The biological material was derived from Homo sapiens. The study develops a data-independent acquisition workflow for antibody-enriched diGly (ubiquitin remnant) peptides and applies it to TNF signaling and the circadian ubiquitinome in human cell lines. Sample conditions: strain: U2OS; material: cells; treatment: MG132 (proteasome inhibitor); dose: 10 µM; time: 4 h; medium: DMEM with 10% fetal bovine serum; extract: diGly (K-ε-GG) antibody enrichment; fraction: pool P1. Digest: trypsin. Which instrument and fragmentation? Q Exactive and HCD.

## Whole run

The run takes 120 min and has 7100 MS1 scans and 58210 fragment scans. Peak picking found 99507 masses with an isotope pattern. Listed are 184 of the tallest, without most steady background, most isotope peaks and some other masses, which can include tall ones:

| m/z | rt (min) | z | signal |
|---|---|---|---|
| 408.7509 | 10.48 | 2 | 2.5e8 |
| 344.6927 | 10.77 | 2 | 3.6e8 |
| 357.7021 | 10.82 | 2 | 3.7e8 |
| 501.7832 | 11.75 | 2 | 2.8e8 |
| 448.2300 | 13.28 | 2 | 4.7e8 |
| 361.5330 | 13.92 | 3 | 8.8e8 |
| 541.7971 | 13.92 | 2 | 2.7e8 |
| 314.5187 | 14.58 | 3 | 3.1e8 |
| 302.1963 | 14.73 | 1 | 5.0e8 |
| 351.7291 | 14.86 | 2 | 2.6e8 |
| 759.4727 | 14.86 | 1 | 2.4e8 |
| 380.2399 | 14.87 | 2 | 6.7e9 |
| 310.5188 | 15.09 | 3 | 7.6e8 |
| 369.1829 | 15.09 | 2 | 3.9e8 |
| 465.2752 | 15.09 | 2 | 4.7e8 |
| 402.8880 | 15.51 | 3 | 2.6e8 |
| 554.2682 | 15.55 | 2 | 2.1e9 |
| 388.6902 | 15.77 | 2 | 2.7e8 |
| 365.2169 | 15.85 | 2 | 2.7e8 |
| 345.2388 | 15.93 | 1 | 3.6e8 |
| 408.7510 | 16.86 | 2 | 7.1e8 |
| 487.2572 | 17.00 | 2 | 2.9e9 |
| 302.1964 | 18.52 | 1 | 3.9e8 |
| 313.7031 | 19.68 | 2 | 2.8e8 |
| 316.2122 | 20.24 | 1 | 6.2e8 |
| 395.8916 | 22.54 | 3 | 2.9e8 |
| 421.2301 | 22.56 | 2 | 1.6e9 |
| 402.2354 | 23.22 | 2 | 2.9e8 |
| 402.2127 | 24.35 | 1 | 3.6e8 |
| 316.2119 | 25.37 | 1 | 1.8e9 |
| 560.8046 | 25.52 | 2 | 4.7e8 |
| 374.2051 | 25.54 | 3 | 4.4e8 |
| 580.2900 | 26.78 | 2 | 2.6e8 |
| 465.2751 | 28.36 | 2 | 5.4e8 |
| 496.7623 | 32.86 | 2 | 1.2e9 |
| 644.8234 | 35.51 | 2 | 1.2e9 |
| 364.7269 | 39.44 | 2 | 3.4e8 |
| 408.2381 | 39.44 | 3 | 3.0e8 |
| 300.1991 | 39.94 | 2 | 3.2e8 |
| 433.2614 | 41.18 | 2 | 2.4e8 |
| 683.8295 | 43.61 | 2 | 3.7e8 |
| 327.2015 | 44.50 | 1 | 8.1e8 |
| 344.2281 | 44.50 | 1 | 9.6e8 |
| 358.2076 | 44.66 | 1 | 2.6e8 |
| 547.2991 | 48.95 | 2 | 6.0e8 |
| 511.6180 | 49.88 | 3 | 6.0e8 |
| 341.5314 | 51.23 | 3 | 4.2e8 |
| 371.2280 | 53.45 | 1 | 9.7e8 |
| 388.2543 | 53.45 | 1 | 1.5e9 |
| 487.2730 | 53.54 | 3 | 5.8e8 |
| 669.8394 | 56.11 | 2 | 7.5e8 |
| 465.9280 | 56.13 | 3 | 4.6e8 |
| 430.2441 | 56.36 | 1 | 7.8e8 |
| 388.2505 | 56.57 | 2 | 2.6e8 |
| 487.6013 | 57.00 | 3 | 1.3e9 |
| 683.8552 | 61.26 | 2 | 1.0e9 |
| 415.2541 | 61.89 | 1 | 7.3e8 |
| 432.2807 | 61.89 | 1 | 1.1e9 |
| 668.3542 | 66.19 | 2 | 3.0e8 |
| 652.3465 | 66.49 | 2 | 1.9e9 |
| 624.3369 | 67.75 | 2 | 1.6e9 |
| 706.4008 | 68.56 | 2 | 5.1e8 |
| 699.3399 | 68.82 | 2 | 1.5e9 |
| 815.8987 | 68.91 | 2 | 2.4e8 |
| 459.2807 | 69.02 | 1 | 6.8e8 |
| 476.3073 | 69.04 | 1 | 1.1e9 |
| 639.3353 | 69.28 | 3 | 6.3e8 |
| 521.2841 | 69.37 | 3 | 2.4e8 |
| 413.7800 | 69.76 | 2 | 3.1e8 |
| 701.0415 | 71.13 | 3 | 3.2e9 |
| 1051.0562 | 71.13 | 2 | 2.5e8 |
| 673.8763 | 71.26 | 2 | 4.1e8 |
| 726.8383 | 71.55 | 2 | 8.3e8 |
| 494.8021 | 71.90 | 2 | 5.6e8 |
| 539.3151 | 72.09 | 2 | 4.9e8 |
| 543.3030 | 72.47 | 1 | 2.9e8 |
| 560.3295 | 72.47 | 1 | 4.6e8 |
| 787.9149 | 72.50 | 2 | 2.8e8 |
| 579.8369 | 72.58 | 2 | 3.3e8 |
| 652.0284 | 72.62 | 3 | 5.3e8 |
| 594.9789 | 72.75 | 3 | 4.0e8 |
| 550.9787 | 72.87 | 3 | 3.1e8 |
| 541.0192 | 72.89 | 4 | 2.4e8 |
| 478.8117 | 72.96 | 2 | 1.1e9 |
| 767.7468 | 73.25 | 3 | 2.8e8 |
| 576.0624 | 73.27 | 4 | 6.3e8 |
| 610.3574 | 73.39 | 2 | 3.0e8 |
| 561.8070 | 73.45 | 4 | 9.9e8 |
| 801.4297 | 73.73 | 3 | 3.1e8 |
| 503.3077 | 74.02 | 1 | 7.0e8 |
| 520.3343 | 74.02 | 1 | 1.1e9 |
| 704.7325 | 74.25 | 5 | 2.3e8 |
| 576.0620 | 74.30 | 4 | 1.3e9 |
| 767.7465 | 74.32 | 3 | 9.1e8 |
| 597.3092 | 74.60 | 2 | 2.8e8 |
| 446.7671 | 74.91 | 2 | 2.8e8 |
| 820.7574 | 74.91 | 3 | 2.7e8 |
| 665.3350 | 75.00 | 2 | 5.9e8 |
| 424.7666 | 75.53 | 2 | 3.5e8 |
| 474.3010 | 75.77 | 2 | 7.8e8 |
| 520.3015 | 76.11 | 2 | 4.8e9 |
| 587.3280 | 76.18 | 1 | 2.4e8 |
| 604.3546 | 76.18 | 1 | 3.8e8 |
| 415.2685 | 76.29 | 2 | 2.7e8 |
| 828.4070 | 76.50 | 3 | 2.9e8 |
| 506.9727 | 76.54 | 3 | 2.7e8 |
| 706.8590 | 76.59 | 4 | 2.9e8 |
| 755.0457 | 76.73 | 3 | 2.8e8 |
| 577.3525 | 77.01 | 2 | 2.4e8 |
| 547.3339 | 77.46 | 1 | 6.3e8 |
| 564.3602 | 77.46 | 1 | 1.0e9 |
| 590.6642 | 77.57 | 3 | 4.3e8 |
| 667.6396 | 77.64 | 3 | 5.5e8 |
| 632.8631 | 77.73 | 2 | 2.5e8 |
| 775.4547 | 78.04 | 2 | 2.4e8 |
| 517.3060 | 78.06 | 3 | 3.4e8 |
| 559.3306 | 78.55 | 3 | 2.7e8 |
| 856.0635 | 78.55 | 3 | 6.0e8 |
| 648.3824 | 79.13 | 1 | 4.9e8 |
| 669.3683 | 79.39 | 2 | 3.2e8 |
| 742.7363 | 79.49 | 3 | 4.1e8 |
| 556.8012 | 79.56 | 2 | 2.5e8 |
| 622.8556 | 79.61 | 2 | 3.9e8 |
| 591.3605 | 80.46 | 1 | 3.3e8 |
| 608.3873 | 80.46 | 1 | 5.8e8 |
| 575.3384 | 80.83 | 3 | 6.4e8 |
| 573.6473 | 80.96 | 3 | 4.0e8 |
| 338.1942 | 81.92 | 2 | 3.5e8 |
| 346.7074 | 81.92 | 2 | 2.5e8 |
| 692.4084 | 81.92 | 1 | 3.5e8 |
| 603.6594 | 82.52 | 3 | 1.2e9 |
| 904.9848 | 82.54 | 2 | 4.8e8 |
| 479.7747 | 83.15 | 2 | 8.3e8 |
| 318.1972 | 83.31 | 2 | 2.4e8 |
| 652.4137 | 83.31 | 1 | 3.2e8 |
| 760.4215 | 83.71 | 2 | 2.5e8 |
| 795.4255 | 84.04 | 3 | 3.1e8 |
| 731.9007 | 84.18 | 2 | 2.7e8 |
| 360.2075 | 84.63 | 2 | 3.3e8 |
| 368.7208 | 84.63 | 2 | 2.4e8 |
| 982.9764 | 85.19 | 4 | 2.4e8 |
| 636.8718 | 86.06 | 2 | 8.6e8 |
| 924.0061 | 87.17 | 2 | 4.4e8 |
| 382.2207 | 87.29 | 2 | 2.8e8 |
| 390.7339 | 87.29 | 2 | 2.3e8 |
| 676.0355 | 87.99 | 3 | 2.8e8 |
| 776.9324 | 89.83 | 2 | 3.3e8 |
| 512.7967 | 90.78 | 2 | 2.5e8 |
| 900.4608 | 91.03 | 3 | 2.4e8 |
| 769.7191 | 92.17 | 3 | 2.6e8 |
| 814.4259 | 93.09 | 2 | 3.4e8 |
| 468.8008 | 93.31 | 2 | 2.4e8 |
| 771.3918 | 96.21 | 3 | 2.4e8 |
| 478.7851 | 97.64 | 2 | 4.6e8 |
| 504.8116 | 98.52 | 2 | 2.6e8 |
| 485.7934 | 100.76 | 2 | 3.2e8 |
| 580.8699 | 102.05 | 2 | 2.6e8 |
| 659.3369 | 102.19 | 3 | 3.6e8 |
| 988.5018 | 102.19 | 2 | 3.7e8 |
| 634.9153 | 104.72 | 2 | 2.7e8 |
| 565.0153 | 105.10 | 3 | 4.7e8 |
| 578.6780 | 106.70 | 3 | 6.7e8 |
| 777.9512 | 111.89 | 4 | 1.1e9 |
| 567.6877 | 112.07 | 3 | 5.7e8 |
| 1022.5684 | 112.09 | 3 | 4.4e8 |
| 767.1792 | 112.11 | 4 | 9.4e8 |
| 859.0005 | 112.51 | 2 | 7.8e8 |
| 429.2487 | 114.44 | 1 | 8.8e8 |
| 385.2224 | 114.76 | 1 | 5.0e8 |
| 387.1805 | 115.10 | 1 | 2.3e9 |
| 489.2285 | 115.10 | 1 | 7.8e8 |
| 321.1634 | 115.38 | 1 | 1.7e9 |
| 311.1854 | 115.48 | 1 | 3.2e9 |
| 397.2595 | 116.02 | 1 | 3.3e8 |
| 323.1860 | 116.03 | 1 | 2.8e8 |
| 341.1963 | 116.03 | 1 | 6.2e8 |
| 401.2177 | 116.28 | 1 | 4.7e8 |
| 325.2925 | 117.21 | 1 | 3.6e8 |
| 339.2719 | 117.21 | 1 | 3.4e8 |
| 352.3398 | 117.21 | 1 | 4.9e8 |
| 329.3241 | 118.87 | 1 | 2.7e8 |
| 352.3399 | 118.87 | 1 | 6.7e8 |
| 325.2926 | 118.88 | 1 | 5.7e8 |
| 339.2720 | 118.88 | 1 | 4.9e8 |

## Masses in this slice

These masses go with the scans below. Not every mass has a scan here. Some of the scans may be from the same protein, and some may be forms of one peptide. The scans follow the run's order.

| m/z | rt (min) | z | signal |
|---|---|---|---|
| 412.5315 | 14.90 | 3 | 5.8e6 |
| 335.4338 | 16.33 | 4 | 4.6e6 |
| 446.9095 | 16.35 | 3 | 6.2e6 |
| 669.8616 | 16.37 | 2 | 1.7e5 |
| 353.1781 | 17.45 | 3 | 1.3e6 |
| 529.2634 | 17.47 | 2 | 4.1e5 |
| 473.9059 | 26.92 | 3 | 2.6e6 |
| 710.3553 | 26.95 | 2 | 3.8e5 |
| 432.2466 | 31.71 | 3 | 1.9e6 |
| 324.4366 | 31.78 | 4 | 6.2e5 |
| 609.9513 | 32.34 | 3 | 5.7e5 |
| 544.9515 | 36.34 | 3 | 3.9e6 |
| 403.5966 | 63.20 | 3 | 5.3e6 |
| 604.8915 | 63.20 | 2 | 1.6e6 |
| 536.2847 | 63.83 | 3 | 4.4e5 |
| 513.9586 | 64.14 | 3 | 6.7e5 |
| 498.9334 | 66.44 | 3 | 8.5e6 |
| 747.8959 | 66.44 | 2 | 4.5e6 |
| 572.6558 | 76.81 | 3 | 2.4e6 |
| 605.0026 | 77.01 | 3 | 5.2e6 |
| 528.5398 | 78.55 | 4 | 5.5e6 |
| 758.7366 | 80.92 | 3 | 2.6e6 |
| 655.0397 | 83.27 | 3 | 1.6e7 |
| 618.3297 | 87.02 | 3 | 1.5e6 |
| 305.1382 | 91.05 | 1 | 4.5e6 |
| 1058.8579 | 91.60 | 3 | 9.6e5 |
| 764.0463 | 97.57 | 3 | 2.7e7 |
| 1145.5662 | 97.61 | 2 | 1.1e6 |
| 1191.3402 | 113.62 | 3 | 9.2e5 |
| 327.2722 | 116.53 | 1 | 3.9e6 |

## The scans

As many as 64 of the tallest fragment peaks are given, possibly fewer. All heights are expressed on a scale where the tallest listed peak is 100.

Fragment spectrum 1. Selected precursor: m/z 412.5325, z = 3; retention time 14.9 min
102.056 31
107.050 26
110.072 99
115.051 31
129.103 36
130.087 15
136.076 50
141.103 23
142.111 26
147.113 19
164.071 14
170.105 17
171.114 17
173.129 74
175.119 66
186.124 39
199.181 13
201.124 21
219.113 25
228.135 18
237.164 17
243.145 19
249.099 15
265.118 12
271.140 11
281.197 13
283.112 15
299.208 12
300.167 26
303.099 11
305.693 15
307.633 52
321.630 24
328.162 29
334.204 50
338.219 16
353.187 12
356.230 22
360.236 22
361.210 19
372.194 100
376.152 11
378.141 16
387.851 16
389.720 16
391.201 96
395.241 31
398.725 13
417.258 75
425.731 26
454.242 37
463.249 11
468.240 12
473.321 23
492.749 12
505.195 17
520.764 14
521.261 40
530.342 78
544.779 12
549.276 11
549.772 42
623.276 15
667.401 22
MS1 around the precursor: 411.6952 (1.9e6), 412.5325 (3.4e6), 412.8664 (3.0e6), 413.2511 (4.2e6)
Peak annotations: 175.12 y(1), 417.26 y(2), 530.34 y(3), 667.40 y(4), 334.20 y(4)++, 398.73 y(5)++, 463.25 y(6)++, 544.78 y(7)++, 389.72 y(5)-H2O++, 454.24 y(6)-H2O++, 376.15 b(3)-CH4SO, 505.20 b(4)-CH4SO, 283.11 a(2), 391.20 precursor-CH4SO+++, 102.06 immonium E, 110.07 immonium H, 136.08 immonium Y
Candidate peptides:
* M[Oxidation]YEEHLK[GG]R	firm

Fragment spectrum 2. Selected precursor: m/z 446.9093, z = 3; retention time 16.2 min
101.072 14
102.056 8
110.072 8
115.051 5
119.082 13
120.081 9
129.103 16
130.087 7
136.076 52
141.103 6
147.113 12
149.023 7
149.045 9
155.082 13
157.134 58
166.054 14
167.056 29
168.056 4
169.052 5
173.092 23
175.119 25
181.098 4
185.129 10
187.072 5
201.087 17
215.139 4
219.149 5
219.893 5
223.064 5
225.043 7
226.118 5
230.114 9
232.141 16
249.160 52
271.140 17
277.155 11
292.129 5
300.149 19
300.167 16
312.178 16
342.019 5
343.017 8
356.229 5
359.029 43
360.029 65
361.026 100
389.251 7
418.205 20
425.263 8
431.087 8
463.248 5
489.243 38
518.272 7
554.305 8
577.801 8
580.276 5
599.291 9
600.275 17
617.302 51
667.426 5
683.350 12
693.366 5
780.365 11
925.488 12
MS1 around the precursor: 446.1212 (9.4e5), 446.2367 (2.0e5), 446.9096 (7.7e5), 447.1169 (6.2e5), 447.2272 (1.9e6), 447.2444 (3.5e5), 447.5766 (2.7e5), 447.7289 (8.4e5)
Peak annotations: 175.12 y(1), 312.18 y(2), 425.26 y(3), 554.31 y(4), 683.35 y(5), 925.49 y(6), 463.25 y(6)++, 577.80 y(8)++, 185.13 b(2), 518.27 y(7)-H2O++, 157.13 a(2), 101.07 immonium Q, 102.06 immonium E, 110.07 immonium H
Candidate peptides:
* AITQK[GG]EEIHR	firm

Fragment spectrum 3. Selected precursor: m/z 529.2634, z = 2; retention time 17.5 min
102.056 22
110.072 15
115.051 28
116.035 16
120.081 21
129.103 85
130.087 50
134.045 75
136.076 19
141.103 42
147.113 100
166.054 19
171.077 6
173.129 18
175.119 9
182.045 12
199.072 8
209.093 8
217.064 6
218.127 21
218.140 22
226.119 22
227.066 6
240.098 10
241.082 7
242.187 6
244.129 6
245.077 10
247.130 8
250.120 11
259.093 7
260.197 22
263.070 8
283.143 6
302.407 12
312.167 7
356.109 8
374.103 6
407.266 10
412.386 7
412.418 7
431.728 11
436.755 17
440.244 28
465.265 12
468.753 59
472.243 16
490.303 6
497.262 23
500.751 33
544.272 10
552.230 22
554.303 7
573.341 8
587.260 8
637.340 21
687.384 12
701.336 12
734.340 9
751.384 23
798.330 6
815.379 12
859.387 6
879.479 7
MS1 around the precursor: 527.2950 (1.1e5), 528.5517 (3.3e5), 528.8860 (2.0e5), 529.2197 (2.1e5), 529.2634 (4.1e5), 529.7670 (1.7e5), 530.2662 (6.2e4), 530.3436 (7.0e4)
Peak annotations: 147.11 y(1), 260.20 y(2), 407.27 y(3), 554.30 y(4), 701.34 y(5), 815.38 y(6), 798.33 b(5), 129.10 y(1)-H2O, 130.09 y(1)-NH3, 242.19 y(2)-H2O, 490.30 y(4)-CH4SO, 637.34 y(5)-CH4SO, 751.38 y(6)-CH4SO, 587.26 b(4)-CH4SO, 497.26 precursor-CH4SO++, 120.08 immonium F
Candidate peptides:
* K[GG]NM[Oxidation]M[Oxidation]FIK	firm

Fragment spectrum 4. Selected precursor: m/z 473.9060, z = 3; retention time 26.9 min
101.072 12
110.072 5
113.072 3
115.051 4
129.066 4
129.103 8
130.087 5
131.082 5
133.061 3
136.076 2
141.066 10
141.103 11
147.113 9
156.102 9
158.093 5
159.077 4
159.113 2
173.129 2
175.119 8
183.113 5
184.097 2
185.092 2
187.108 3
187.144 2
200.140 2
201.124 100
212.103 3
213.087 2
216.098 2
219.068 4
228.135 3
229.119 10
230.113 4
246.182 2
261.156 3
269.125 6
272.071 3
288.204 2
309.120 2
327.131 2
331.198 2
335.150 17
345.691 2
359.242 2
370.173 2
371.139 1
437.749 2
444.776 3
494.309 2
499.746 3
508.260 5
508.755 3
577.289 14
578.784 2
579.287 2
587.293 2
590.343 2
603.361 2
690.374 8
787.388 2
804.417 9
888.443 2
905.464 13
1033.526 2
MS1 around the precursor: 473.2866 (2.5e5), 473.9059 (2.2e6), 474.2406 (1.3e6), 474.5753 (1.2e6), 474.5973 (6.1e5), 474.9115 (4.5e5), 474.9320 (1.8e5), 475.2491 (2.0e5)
Peak annotations: 175.12 y(1), 335.15 y(2), 577.29 y(3), 690.37 y(4), 345.69 y(4)++, 804.42 y(5), 905.46 y(6), 1033.53 y(7), 229.12 b(2), 158.09 y(1)-NH3, 787.39 y(5)-NH3, 888.44 y(6)-NH3, 508.26 y(7)-H2O++, 508.76 y(7)-NH3++, 587.29 y(9)-H2O++, 201.12 a(2), 131.08 internal GT-CO, 141.07 internal GT-H2O, 159.08 internal GT, 200.14 internal NL-CO, 212.10 internal TQ-H2O, 216.10 internal TN, 228.14 internal NL, 230.11 internal TQ, 101.07 immonium Q
Candidate peptides:
* DIGTQTNLK[GG]C[Carbamidomethyl]R	firm

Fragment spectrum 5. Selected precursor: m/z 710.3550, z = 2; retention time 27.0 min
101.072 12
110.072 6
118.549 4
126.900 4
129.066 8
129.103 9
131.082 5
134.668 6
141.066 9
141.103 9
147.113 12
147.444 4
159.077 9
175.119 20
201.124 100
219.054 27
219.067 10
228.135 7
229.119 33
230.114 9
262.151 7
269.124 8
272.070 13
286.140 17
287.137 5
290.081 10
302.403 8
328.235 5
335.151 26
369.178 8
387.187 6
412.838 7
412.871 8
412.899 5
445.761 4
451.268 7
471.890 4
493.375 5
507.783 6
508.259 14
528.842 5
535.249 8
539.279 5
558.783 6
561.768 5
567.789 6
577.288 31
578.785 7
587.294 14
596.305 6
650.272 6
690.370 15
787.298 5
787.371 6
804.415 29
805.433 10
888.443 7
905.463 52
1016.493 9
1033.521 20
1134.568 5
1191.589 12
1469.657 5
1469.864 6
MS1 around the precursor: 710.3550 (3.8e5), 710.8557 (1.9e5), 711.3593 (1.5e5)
Same neutral mass as scan 4, at another charge and at about the same time. Recurring here: that scan's b(2), y(1), y(2), y(3), y(4), y(5), y(6) and y(7).
Peak annotations: 175.12 y(1), 335.15 y(2), 577.29 y(3), 690.37 y(4), 804.42 y(5), 905.46 y(6), 1033.52 y(7), 1134.57 y(8), 567.79 y(8)++, 1191.59 y(9), 596.31 y(9)++, 229.12 b(2), 286.14 b(3), 387.19 b(4), 888.44 y(6)-NH3, 1016.49 y(7)-NH3, 508.26 y(7)-H2O++, 558.78 y(8)-H2O++, 587.29 y(9)-H2O++, 369.18 b(4)-H2O, 201.12 a(2), 131.08 internal GT-CO, 141.07 internal GT-H2O, 159.08 internal GT, 228.14 internal NL, 230.11 internal TQ, 269.12 internal GTQ-H2O, 287.14 internal GTQ, 101.07 immonium Q
Candidate peptides:
* DIGTQTNLK[GG]C[Carbamidomethyl]R	firm

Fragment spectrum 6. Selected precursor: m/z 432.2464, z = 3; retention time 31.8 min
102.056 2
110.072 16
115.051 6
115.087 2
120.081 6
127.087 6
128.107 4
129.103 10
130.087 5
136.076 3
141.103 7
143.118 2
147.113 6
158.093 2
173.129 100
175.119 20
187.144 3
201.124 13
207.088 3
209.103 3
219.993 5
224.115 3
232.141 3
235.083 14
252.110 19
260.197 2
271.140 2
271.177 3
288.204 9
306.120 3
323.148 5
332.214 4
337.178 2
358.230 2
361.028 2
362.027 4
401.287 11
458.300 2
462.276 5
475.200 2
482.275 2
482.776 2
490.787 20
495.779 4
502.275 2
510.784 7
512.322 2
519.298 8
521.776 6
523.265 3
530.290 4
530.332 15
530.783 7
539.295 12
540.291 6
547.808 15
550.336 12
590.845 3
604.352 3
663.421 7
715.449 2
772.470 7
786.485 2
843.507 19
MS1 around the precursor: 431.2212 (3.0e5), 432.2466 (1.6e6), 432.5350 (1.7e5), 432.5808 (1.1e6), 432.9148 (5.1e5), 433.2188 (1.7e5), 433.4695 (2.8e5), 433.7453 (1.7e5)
Peak annotations: 175.12 y(1), 288.20 y(2), 401.29 y(3), 530.33 y(4), 772.47 y(5), 843.51 y(6), 490.79 y(7)++, 547.81 y(8)++, 604.35 y(9)++, 201.12 b(2), 523.27 b(5), 158.09 y(1)-NH3, 271.18 y(2)-NH3, 512.32 y(4)-H2O, 482.28 y(7)-NH3++, 539.30 y(8)-NH3++, 173.13 a(2), 209.10 internal HA, 224.12 internal NH-CO, 252.11 internal NH, 323.15 internal NHA, 102.06 immonium E, 110.07 immonium H, 482.78 y(7)-NH3++ isotope
Candidate peptides:
* SLNHAK[GG]EILR	firm

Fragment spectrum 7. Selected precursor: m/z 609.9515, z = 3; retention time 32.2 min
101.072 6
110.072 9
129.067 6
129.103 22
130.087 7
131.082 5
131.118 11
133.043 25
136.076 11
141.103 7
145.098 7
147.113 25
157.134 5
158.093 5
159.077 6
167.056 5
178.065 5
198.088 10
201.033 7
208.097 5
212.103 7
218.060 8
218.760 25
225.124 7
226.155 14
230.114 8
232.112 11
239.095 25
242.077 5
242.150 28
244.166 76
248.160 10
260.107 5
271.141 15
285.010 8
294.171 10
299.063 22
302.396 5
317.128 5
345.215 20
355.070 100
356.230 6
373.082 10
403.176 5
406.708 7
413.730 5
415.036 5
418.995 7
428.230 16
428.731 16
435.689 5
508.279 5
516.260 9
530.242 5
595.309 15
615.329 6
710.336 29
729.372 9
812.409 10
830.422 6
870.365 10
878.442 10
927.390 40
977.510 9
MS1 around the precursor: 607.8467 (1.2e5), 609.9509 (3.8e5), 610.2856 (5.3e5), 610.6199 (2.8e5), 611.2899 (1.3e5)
Peak annotations: none made
Candidate peptides: none found

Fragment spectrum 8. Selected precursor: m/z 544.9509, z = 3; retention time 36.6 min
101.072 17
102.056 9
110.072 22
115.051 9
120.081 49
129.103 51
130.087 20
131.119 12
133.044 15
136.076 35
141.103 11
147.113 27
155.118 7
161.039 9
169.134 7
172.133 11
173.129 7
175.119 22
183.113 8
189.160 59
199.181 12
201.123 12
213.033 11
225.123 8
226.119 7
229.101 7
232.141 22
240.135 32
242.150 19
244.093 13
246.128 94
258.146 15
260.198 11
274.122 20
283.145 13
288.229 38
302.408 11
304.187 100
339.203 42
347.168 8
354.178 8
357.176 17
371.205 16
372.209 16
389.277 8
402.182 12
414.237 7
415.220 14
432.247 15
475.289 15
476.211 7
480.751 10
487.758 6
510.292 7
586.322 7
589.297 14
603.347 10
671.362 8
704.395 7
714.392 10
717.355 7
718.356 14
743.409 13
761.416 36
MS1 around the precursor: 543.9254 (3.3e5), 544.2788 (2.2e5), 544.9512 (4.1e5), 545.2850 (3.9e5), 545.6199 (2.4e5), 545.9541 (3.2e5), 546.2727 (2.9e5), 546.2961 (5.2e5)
Peak annotations: 147.11 y(1), 260.20 y(2), 475.29 y(4), 603.35 y(5), 704.40 y(6), 761.42 y(7), 274.12 b(2), 402.18 b(3), 129.10 y(1)-H2O, 130.09 y(1)-NH3, 586.32 y(5)-NH3, 743.41 y(7)-H2O, 372.21 y(7)-H2O++, 671.36 y(11)-H2O++, 133.04 a(1), 246.13 a(2), 101.07 immonium Q
Candidate peptides:
* C[Carbamidomethyl]IQK[GG]DIGTQTNLK	firm

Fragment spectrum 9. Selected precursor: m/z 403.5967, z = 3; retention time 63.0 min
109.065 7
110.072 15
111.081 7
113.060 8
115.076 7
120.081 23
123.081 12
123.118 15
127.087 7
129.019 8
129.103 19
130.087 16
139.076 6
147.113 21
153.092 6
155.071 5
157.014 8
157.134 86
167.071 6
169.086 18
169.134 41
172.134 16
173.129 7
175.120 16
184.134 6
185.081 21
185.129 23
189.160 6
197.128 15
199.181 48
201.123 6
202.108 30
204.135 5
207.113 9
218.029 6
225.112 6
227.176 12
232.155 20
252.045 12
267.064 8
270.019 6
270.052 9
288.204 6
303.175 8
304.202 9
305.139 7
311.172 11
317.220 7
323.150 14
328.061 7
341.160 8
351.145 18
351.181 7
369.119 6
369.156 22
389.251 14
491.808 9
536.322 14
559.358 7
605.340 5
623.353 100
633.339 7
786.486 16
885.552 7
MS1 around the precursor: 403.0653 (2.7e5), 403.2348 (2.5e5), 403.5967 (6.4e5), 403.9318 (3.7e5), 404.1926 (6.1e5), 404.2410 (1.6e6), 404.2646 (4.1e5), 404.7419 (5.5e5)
Peak annotations: 147.11 y(1), 317.22 y(3), 559.36 y(4), 786.49 y(6), 885.55 y(7), 491.81 y(8)++, 227.18 b(2), 129.10 y(1)-H2O, 130.09 y(1)-NH3, 199.18 a(2)
Candidate peptides:
* ILPVNLK[GG]AVK	firm

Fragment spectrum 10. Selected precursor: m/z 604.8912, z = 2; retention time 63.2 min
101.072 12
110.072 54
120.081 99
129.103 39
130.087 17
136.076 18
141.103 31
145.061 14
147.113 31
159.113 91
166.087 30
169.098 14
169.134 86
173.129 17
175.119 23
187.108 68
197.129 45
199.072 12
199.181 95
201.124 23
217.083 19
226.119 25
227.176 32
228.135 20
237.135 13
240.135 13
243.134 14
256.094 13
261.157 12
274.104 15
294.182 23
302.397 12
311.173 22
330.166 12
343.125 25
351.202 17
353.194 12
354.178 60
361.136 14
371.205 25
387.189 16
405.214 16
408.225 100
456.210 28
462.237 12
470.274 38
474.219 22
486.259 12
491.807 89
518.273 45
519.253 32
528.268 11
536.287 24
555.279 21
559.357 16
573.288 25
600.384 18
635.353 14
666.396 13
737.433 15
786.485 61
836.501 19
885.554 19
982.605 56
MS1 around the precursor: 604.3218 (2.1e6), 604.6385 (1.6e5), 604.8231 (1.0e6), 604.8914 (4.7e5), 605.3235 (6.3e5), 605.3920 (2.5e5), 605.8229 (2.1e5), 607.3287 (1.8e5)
Same neutral mass as scan 9, at another charge and at about the same time. Shared peaks include that scan's b(2), y(1), y(4), y(6), y(7) and y(8)++.
Peak annotations: 147.11 y(1), 559.36 y(4), 786.49 y(6), 885.55 y(7), 982.61 y(8), 491.81 y(8)++, 227.18 b(2), 129.10 y(1)-H2O, 130.09 y(1)-NH3, 199.18 a(2), 311.17 internal PVN, 470.27 internal NLK[GG], 666.40 internal PVNLK[GG], 737.43 internal PVNLK[GG]A
Candidate peptides:
* ILPVNLK[GG]AVK	firm

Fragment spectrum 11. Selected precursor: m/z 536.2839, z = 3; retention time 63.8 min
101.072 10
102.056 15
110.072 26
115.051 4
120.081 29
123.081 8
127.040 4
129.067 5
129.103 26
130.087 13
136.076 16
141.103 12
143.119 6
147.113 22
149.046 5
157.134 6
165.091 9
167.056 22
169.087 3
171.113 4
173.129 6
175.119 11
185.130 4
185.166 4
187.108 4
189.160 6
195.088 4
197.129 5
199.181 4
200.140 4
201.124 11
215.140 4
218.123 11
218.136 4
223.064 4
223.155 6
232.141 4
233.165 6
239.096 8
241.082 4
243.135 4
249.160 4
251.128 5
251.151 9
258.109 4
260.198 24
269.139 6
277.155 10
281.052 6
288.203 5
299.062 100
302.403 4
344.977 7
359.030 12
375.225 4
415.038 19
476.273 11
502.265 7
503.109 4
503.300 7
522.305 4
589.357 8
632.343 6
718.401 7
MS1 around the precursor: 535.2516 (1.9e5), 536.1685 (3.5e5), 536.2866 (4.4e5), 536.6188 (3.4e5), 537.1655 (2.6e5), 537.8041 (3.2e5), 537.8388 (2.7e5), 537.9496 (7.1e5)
Peak annotations: 147.11 y(1), 260.20 y(2), 375.23 y(3), 476.27 y(4), 589.36 y(5), 718.40 y(6), 503.30 b(3), 632.34 b(4), 129.10 y(1)-H2O, 130.09 y(1)-NH3, 101.07 immonium Q, 102.06 immonium E, 120.08 immonium F
Candidate peptides:
* K[GG]FLEEQEITDLK	firm

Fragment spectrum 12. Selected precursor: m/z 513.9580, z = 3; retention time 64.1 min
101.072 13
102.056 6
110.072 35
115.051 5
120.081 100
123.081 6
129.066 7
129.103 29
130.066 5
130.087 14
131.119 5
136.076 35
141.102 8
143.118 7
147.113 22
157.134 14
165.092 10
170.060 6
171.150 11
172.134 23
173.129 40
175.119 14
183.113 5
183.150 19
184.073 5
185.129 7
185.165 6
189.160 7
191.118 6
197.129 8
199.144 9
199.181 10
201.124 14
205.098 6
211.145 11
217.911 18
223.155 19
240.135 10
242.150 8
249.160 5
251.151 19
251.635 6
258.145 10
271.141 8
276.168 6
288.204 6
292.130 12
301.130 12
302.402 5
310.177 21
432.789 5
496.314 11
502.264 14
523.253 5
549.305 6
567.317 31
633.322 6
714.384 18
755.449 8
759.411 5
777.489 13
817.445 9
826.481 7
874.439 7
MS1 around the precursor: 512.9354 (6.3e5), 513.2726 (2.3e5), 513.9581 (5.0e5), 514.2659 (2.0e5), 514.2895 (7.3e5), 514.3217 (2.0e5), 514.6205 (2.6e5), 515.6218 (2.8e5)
Peak annotations: 147.11 y(1), 310.18 y(2), 567.32 y(5), 714.38 y(6), 755.45 b(7), 826.48 b(8), 129.10 y(1)-H2O, 130.09 y(1)-NH3, 549.31 y(5)-H2O, 240.14 internal LGS-H2O, 258.15 internal LGS, 120.08 immonium F, 136.08 immonium Y
Candidate peptides:
* VK[GG]VLGSGAFGTVYK	good

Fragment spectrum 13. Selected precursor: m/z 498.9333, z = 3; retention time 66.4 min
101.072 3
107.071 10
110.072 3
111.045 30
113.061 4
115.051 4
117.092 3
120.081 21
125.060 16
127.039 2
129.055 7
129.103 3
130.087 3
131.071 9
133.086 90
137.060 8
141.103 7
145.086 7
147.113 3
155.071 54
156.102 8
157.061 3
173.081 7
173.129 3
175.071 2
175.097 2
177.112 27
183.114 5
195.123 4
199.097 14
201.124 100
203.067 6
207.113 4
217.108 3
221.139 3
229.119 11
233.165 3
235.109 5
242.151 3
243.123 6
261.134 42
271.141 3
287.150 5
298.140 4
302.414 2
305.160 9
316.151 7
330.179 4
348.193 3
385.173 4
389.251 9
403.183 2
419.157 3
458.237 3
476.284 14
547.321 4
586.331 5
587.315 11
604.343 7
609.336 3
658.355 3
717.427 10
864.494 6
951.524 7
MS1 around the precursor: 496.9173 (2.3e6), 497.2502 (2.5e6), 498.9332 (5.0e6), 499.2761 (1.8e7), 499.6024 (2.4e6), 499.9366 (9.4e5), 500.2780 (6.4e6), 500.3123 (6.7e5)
Peak annotations: 147.11 y(1), 389.25 y(2), 476.28 y(3), 604.34 y(4), 717.43 y(5), 864.49 y(6), 951.52 y(7), 229.12 b(2), 316.15 b(3), 129.10 y(1)-H2O, 130.09 y(1)-NH3, 586.33 y(4)-H2O, 587.32 y(4)-NH3, 298.14 b(3)-H2O, 201.12 a(2), 330.18 internal ISF-H2O, 348.19 internal ISF, 403.18 internal SDIS, 458.24 internal QSK[GG], 101.07 immonium Q, 120.08 immonium F
Candidate peptides:
* DISDISFIQSK[GG]K	firm

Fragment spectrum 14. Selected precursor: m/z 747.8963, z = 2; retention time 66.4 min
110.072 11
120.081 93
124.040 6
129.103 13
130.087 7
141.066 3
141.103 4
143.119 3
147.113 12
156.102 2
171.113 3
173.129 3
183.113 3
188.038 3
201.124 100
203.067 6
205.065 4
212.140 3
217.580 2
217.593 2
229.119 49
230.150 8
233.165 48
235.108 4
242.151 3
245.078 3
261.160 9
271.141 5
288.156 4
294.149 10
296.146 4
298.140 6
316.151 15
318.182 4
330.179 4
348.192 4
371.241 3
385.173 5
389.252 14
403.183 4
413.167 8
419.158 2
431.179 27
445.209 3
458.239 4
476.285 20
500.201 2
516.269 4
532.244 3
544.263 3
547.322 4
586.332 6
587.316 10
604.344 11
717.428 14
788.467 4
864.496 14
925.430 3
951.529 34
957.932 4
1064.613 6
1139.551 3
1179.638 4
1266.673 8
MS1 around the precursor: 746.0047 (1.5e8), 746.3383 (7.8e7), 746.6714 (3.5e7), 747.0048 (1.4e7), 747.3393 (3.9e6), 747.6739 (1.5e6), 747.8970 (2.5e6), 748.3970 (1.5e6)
Same neutral mass as scan 13, in a different charge state and at about the same time. Recurring here: scan 13's b(3), y(1), y(2), y(3), y(4), y(5), y(6) and y(7).
Peak annotations: 147.11 y(1), 389.25 y(2), 476.29 y(3), 604.34 y(4), 717.43 y(5), 864.50 y(6), 951.53 y(7), 1064.61 y(8), 1179.64 y(9), 1266.67 y(10), 229.12 b(2), 316.15 b(3), 431.18 b(4), 544.26 b(5), 129.10 y(1)-H2O, 130.09 y(1)-NH3, 371.24 y(2)-H2O, 586.33 y(4)-H2O, 587.32 y(4)-NH3, 298.14 b(3)-H2O, 413.17 b(4)-H2O, 201.12 a(2), 288.16 a(3), 403.18 a(4), 516.27 a(5), 203.07 internal SD, 233.17 internal FI-CO, 235.11 internal SF, 242.15 internal IQ, 261.16 internal FI, 330.18 internal SK[GG], 348.19 internal ISF, 458.24 internal QSK[GG], 120.08 immonium F
Candidate peptides:
* DISDISFIQSK[GG]K	firm

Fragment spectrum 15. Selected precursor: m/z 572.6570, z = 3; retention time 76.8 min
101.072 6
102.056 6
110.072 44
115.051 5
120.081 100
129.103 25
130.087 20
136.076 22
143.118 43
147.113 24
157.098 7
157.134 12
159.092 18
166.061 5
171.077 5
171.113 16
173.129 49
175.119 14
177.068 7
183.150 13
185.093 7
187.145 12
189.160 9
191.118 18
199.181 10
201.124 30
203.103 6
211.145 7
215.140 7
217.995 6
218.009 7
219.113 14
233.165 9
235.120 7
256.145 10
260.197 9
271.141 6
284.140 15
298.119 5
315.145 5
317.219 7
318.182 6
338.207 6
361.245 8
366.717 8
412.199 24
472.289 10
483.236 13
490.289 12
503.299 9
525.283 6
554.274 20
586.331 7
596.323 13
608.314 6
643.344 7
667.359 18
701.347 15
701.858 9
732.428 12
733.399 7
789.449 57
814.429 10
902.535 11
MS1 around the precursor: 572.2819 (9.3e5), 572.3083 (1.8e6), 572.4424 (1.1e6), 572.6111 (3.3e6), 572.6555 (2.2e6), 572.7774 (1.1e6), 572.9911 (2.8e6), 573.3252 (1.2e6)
Peak annotations: 147.11 y(1), 260.20 y(2), 361.25 y(3), 490.29 y(4), 732.43 y(5), 366.72 y(5)++, 789.45 y(6), 902.54 y(7), 211.15 b(2), 525.28 b(4), 596.32 b(5), 667.36 b(6), 814.43 b(7), 129.10 y(1)-H2O, 130.09 y(1)-NH3, 183.15 a(2), 271.14 internal QAA, 318.18 internal FIG, 412.20 internal PWQ, 483.24 internal PWQA, 554.27 internal PWQAA, 701.35 internal PWQAAF, 101.07 immonium Q, 102.06 immonium E, 120.08 immonium F, 159.09 immonium W
Candidate peptides:
* LPWQAAFIGK[GG]ETLK	firm

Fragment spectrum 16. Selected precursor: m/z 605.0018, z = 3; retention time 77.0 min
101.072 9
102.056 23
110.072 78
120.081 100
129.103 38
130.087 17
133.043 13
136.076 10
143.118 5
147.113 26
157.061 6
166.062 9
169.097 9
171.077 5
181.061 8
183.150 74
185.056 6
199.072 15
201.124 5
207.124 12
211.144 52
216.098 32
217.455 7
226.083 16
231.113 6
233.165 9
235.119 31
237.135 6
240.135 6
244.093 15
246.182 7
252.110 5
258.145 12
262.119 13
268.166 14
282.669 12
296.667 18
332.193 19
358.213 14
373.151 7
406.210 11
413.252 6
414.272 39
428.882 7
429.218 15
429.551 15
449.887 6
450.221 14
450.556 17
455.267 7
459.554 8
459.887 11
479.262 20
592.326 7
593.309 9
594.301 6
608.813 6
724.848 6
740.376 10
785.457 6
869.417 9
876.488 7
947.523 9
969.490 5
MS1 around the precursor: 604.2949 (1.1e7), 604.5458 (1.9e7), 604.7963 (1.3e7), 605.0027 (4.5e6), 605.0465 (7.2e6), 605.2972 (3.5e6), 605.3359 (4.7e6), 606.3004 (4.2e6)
Peak annotations: 147.11 y(1), 246.18 y(2), 414.27 y(4), 876.49 y(8), 947.52 y(9), 785.46 y(14)++, 244.09 b(2), 129.10 y(1)-H2O, 130.09 y(1)-NH3, 226.08 b(2)-H2O, 740.38 b(13)-NH3++, 216.10 a(2), 268.17 internal PIG, 358.21 internal FLP, 413.25 internal GLK[GG], 102.06 immonium E, 120.08 immonium F
Candidate peptides:
* NEPIGLK[GG]ASDFLPAVK	good

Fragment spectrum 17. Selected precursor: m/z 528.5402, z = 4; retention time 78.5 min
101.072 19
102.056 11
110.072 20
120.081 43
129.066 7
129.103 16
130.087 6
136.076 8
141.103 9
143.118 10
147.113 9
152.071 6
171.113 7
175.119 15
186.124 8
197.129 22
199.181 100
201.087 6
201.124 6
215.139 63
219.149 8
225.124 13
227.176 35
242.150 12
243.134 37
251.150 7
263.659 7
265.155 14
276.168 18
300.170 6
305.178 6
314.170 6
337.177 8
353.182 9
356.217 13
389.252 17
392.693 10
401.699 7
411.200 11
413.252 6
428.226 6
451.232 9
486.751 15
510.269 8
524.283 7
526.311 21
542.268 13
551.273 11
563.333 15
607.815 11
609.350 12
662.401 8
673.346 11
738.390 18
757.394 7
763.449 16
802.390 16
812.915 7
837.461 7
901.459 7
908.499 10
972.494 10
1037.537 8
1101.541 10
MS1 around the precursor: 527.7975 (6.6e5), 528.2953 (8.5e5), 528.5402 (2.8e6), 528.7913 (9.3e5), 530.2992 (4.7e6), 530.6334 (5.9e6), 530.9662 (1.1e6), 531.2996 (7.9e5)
Peak annotations: 175.12 y(1), 276.17 y(2), 389.25 y(3), 526.31 y(4), 263.66 y(4)++, 673.35 y(5), 337.18 y(5)++, 802.39 y(6), 401.70 y(6)++, 901.46 y(7), 451.23 y(7)++, 972.49 y(8), 486.75 y(8)++, 1101.54 y(9), 551.27 y(9)++, 607.82 y(10)++, 757.39 y(12)++, 227.18 b(2), 356.22 b(3), 186.12 y(3)-H2O++, 609.35 y(5)-CH4SO, 305.18 y(5)-CH4SO++, 738.39 y(6)-CH4SO, 392.69 y(6)-H2O++, 837.46 y(7)-CH4SO, 908.50 y(8)-CH4SO, 1037.54 y(9)-CH4SO, 542.27 y(9)-H2O++, 812.92 y(13)-NH3++, 199.18 a(2), 143.12 internal AV-CO, 171.11 internal AV, 197.13 internal LT-H2O, 201.09 internal EA, 215.14 internal LT, 225.12 internal LE-H2O, 242.15 internal IQ, 243.13 internal LE, 251.15 internal HL, 300.17 internal GK[GG], 314.17 internal IEA, 413.25 internal GK[GG]I, 428.23 internal QGK[GG], 101.07 immonium Q, 102.06 immonium E, 110.07 immonium H
Candidate peptides:
* LLEIQGK[GG]IEAVEM[Oxidation]HLTR picked at isotope +1	firm

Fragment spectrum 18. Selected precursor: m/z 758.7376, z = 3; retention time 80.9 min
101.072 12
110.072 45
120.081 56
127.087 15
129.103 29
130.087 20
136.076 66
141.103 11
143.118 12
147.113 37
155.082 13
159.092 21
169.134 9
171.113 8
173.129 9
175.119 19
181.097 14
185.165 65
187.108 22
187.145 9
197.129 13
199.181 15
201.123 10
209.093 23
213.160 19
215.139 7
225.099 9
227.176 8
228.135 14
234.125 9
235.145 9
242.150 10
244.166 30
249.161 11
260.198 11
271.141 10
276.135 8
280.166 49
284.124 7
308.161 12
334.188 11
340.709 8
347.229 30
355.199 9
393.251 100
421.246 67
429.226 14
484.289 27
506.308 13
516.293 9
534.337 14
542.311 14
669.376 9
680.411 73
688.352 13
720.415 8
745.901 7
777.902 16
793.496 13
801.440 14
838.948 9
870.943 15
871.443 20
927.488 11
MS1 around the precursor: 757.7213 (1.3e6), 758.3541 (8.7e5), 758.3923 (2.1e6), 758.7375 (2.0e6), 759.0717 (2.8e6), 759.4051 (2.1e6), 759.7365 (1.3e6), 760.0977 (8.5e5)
Peak annotations: 147.11 y(1), 260.20 y(2), 347.23 y(3), 484.29 y(4), 680.41 y(6), 340.71 y(6)++, 793.50 y(7), 777.90 y(12)++, 870.94 y(13)++, 927.49 y(14)++, 209.09 b(2), 308.16 b(3), 421.25 b(4), 720.42 b(6), 129.10 y(1)-H2O, 130.09 y(1)-NH3, 745.90 y(12)-CH4SO++, 838.95 y(13)-CH4SO++, 181.10 a(2), 280.17 a(3), 393.25 a(4), 334.19 internal PVH, 542.31 internal LWK[GG], 101.07 immonium Q, 110.07 immonium H, 159.09 immonium W, 871.44 y(13)++ isotope
Candidate peptides:
* [Gln->pyro-Glu]-QPVILWK[GG]EM[Oxidation]DQLPVHSIK	firm

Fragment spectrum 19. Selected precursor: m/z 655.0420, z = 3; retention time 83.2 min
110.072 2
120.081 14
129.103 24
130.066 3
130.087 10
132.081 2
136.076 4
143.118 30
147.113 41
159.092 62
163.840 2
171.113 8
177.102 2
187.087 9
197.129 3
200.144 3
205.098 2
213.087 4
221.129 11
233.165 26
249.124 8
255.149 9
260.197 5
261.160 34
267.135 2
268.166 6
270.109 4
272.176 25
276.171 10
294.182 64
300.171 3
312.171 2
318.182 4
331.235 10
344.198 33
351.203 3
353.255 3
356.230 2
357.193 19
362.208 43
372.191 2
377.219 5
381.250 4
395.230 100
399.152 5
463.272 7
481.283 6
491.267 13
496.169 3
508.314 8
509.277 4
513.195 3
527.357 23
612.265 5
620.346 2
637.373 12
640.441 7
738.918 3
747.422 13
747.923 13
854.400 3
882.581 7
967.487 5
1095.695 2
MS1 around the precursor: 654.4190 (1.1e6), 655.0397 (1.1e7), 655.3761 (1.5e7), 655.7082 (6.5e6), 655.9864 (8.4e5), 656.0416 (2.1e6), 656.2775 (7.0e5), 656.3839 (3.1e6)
Peak annotations: 147.11 y(1), 260.20 y(2), 331.24 y(3), 527.36 y(5), 640.44 y(6), 882.58 y(7), 1095.70 y(9), 747.42 y(13)++, 171.11 b(2), 357.19 b(3), 129.10 y(1)-H2O, 130.09 y(1)-NH3, 143.12 a(2), 268.17 internal PVA, 270.11 internal PDG, 381.25 internal IPVA, 399.15 internal PDGE, 513.20 internal PDGEN, 612.27 internal PDGENV, 159.09 immonium W, 747.92 y(13)++ isotope
Candidate peptides:
* GIWIPDGENVK[GG]IPVAIK	firm

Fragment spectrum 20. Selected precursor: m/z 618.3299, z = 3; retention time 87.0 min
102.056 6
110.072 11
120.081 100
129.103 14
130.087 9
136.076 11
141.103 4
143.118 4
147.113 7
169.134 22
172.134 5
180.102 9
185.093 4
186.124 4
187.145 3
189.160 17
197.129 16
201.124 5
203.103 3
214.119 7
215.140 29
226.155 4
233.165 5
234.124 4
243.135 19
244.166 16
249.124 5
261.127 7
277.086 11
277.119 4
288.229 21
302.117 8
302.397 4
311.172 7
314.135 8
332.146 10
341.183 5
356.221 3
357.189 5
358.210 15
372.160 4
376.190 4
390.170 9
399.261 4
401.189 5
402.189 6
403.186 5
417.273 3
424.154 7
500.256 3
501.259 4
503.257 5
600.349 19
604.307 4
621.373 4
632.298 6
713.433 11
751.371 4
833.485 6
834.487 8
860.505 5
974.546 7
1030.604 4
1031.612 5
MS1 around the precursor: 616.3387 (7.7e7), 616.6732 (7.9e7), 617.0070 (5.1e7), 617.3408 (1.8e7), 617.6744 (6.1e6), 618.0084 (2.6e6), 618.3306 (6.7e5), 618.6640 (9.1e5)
Peak annotations: 147.11 y(1), 244.17 y(2), 358.21 y(3), 600.35 y(4), 713.43 y(5), 860.51 y(6), 974.55 y(7), 243.14 b(2), 356.22 b(3), 503.26 b(4), 632.30 b(5), 129.10 y(1)-H2O, 130.09 y(1)-NH3, 226.16 y(2)-H2O, 341.18 y(3)-NH3, 215.14 a(2), 604.31 a(5), 186.12 internal VN-CO, 214.12 internal VN, 249.12 internal EF-CO, 261.13 internal IM[Oxidation], 277.09 internal M[Oxidation]E, 277.12 internal EF, 357.19 internal K[GG]N, 372.16 internal EIM[Oxidation]-H2O, 376.19 internal EFV, 390.17 internal EIM[Oxidation], 424.15 internal M[Oxidation]EF, 102.06 immonium E, 120.08 immonium F
Candidate peptides:
* LEIM[Oxidation]EFVNFLK[GG]NPK picked at isotope +1	firm

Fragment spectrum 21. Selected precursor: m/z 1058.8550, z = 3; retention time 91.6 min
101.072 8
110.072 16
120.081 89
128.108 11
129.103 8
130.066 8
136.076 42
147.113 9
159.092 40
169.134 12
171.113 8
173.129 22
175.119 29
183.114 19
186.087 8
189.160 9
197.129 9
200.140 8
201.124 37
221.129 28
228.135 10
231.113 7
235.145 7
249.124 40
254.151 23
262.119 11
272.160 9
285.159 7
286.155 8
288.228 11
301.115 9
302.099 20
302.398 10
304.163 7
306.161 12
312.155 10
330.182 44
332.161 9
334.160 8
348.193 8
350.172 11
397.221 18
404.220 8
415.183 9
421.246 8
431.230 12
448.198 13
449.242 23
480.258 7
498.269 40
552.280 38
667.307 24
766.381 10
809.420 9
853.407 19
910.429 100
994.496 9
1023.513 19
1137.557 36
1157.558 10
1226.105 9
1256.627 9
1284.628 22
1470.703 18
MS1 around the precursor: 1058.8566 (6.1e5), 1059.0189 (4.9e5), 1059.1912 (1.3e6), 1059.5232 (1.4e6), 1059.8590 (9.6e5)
Peak annotations: 175.12 y(1), 304.16 y(2), 552.28 y(4), 667.31 y(5), 334.16 y(5)++, 766.38 y(6), 853.41 y(7), 910.43 y(8), 1023.51 y(9), 1137.56 y(10), 1284.63 y(11), 1470.70 y(12), 201.12 b(2), 348.19 b(3), 449.24 b(4), 286.16 y(2)-H2O, 183.11 b(2)-H2O, 330.18 b(3)-H2O, 431.23 b(4)-H2O, 173.13 a(2), 421.25 a(4), 169.13 internal PV-CO, 171.11 internal IG, 186.09 internal GQ, 197.13 internal PV, 200.14 internal NI-CO, 221.13 internal TF-CO, 228.14 internal NI, 231.11 internal TF-H2O, 249.12 internal TF, 262.12 internal FN, 301.12 internal DGQ, 312.16 internal PVD, 332.16 internal TFT-H2O, 350.17 internal TFT, 397.22 internal PGK[GG], 448.20 internal WFN, 498.27 internal TPGK[GG], 101.07 immonium Q, 120.08 immonium F, 136.08 immonium Y, 159.09 immonium W
Candidate peptides:
* VTFTPGK[GG]TPVDGQYVWFNIGSVDTFER	firm

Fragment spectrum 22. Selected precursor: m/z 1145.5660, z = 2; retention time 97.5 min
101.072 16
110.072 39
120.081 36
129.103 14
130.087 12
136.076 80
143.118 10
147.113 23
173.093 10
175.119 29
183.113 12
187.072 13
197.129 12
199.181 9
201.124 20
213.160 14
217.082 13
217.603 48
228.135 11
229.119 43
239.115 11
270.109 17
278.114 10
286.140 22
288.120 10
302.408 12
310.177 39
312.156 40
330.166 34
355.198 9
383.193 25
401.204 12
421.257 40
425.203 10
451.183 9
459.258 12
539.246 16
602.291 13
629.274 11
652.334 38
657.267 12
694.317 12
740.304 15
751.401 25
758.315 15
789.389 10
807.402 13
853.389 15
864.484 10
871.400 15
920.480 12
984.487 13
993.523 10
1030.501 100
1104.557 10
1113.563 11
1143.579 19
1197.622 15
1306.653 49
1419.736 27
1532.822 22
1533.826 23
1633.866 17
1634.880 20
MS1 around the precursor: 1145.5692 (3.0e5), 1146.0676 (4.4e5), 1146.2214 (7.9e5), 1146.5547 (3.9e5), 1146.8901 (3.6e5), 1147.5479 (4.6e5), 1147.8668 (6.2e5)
Peak annotations: 175.12 y(1), 421.26 y(3), 1030.50 y(8), 1143.58 y(9), 1306.65 y(10), 1419.74 y(11), 1532.82 y(12), 1633.87 y(13), 187.07 b(2), 286.14 b(3), 657.27 b(6), 758.32 b(7), 871.40 b(8), 984.49 b(9), 920.48 y(15)-H2O++, 694.32 b(7)-CH4SO, 740.30 b(7)-H2O, 807.40 b(8)-CH4SO, 853.39 b(8)-H2O, 629.27 a(6), 1113.56 precursor-CH4SO++, 239.12 internal HT, 110.07 immonium H, 120.08 immonium F, 136.08 immonium Y, 1533.83 y(12) isotope, 1634.88 y(13) isotope
Candidate peptides:
* DAVM[Oxidation]SHTLIYIPSYFDFVR	firm

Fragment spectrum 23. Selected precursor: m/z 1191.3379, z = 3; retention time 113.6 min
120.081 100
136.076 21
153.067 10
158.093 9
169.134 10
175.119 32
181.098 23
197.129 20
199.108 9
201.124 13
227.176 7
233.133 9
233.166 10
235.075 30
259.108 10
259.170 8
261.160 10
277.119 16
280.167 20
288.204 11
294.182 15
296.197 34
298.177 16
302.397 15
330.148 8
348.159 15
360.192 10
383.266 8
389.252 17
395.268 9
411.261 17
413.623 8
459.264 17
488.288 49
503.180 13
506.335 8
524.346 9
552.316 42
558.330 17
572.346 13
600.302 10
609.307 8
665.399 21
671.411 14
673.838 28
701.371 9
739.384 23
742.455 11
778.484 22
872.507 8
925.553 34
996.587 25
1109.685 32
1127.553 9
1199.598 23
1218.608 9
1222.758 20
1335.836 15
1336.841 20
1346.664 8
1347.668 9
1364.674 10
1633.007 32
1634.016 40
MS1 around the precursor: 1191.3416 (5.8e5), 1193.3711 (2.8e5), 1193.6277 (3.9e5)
Peak annotations: 175.12 y(1), 288.20 y(2), 389.25 y(3), 552.32 y(4), 665.40 y(5), 778.48 y(6), 925.55 y(7), 996.59 y(8), 1109.69 y(9), 1222.76 y(10), 1335.84 y(11), 1633.01 y(14), 197.13 b(2), 296.20 b(3), 395.27 b(4), 558.33 b(5), 671.41 b(6), 742.46 b(7), 1364.67 b(13), 158.09 y(1)-NH3, 1199.60 b(12)-H2O, 1346.66 b(13)-H2O, 169.13 a(2), 181.10 internal PT-H2O, 199.11 internal PT, 201.12 internal LS, 227.18 internal LL, 233.17 internal FL-CO, 235.08 internal SM[Oxidation], 261.16 internal FL, 280.17 internal PTV-H2O, 298.18 internal PTV, 330.15 internal LSM[Oxidation]-H2O, 348.16 internal LSM[Oxidation], 411.26 internal LPTV, 459.26 internal PVVY, 524.35 internal PTVLI, 572.35 internal PVVYI, 120.08 immonium F, 136.08 immonium Y, 1336.84 y(11) isotope, 1347.67 b(13)-H2O isotope, 1634.02 y(14) isotope
Candidate peptides:
* VPVVYIAESDGSFLLSM[Oxidation]LPTVLIIAFLLYTIR picked at isotope +2	firm

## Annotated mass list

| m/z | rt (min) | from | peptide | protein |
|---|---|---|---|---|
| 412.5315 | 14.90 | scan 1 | M[Oxidation]YEEHLK[GG]R | ERH |
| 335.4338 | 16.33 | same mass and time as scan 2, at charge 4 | AITQK[GG]EEIHR | ALMS1 |
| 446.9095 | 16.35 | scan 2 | AITQK[GG]EEIHR | ALMS1 |
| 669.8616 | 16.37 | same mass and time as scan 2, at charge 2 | AITQK[GG]EEIHR | ALMS1 |
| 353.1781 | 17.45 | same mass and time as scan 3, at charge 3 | K[GG]NM[Oxidation]M[Oxidation]FIK | CCN2 |
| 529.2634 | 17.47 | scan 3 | K[GG]NM[Oxidation]M[Oxidation]FIK | CCN2 |
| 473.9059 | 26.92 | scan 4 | DIGTQTNLK[GG]C[Carbamidomethyl]R | ALMS1 |
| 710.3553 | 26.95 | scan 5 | DIGTQTNLK[GG]C[Carbamidomethyl]R | ALMS1 |
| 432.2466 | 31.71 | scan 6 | SLNHAK[GG]EILR | ALMS1 |
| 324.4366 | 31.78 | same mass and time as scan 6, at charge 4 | SLNHAK[GG]EILR | ALMS1 |
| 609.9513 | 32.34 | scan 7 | unassigned | - |
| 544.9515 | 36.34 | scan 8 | C[Carbamidomethyl]IQK[GG]DIGTQTNLK | ALMS1 |
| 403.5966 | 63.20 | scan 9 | ILPVNLK[GG]AVK | GTF3C4 |
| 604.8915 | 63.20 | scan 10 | ILPVNLK[GG]AVK | GTF3C4 |
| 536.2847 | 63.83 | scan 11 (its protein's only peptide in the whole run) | K[GG]FLEEQEITDLK | PFKFB2 (rests on one peptide) |
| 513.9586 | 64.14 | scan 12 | VK[GG]VLGSGAFGTVYK | ERBB2 (or a close relative) |
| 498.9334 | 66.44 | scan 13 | DISDISFIQSK[GG]K | ALMS1 |
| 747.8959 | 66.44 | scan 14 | DISDISFIQSK[GG]K | ALMS1 |
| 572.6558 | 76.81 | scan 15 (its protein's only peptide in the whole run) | LPWQAAFIGK[GG]ETLK | KRBOX4 (rests on one peptide) |
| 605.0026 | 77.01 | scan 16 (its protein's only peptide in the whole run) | NEPIGLK[GG]ASDFLPAVK | KATNB1 (rests on one peptide) |
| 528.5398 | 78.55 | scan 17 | LLEIQGK[GG]IEAVEM[Oxidation]HLTR picked at isotope +1 | GTF3C4 |
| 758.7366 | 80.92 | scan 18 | [Gln->pyro-Glu]-QPVILWK[GG]EM[Oxidation]DQLPVHSIK | GTF3C4 |
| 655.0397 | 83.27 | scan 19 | GIWIPDGENVK[GG]IPVAIK | ERBB2 |
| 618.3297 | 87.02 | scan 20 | LEIM[Oxidation]EFVNFLK[GG]NPK picked at isotope +1 | AFG3L2 |
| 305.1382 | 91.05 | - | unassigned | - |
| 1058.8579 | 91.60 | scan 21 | VTFTPGK[GG]TPVDGQYVWFNIGSVDTFER | AFG3L2 |
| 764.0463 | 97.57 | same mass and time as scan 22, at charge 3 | DAVM[Oxidation]SHTLIYIPSYFDFVR | UTP25 |
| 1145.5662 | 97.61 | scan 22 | DAVM[Oxidation]SHTLIYIPSYFDFVR | UTP25 |
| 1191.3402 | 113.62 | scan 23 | VPVVYIAESDGSFLLSM[Oxidation]LPTVLIIAFLLYTIR picked at isotope +2 | AFG3L2 |
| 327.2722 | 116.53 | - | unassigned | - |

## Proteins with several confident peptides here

- Scans 2, 4, 5, 6, 8, 13 and 14: 5 peptides of Centrosome-associated protein ALMS1 (ALMS1, Q8TCU4). These scans cover residues 2288-2299, 2331-2345, 2492-2501 and 3431-3440 of its 4168 residues.
- Scans 9, 10, 17 and 18: 3 peptides of General transcription factor 3C polypeptide 4 (GTF3C4, Q9UKN8). These scans cover residues 342-351, 358-375 and 669-685 of its 822 residues.
- Scans 12 and 19: 2 peptides of Receptor tyrosine-protein kinase erbB-2 (ERBB2, P04626). These scans cover residues 723-753 of its 1255 residues. 1 of the peptides could also come from a close relative.
- Scans 20, 21 and 23: 3 peptides of Mitochondrial inner membrane m-AAA protease component AFG3L2 (AFG3L2, Q9Y4W6). These scans cover residues 198-224, 241-272 and 318-331 of its 797 residues.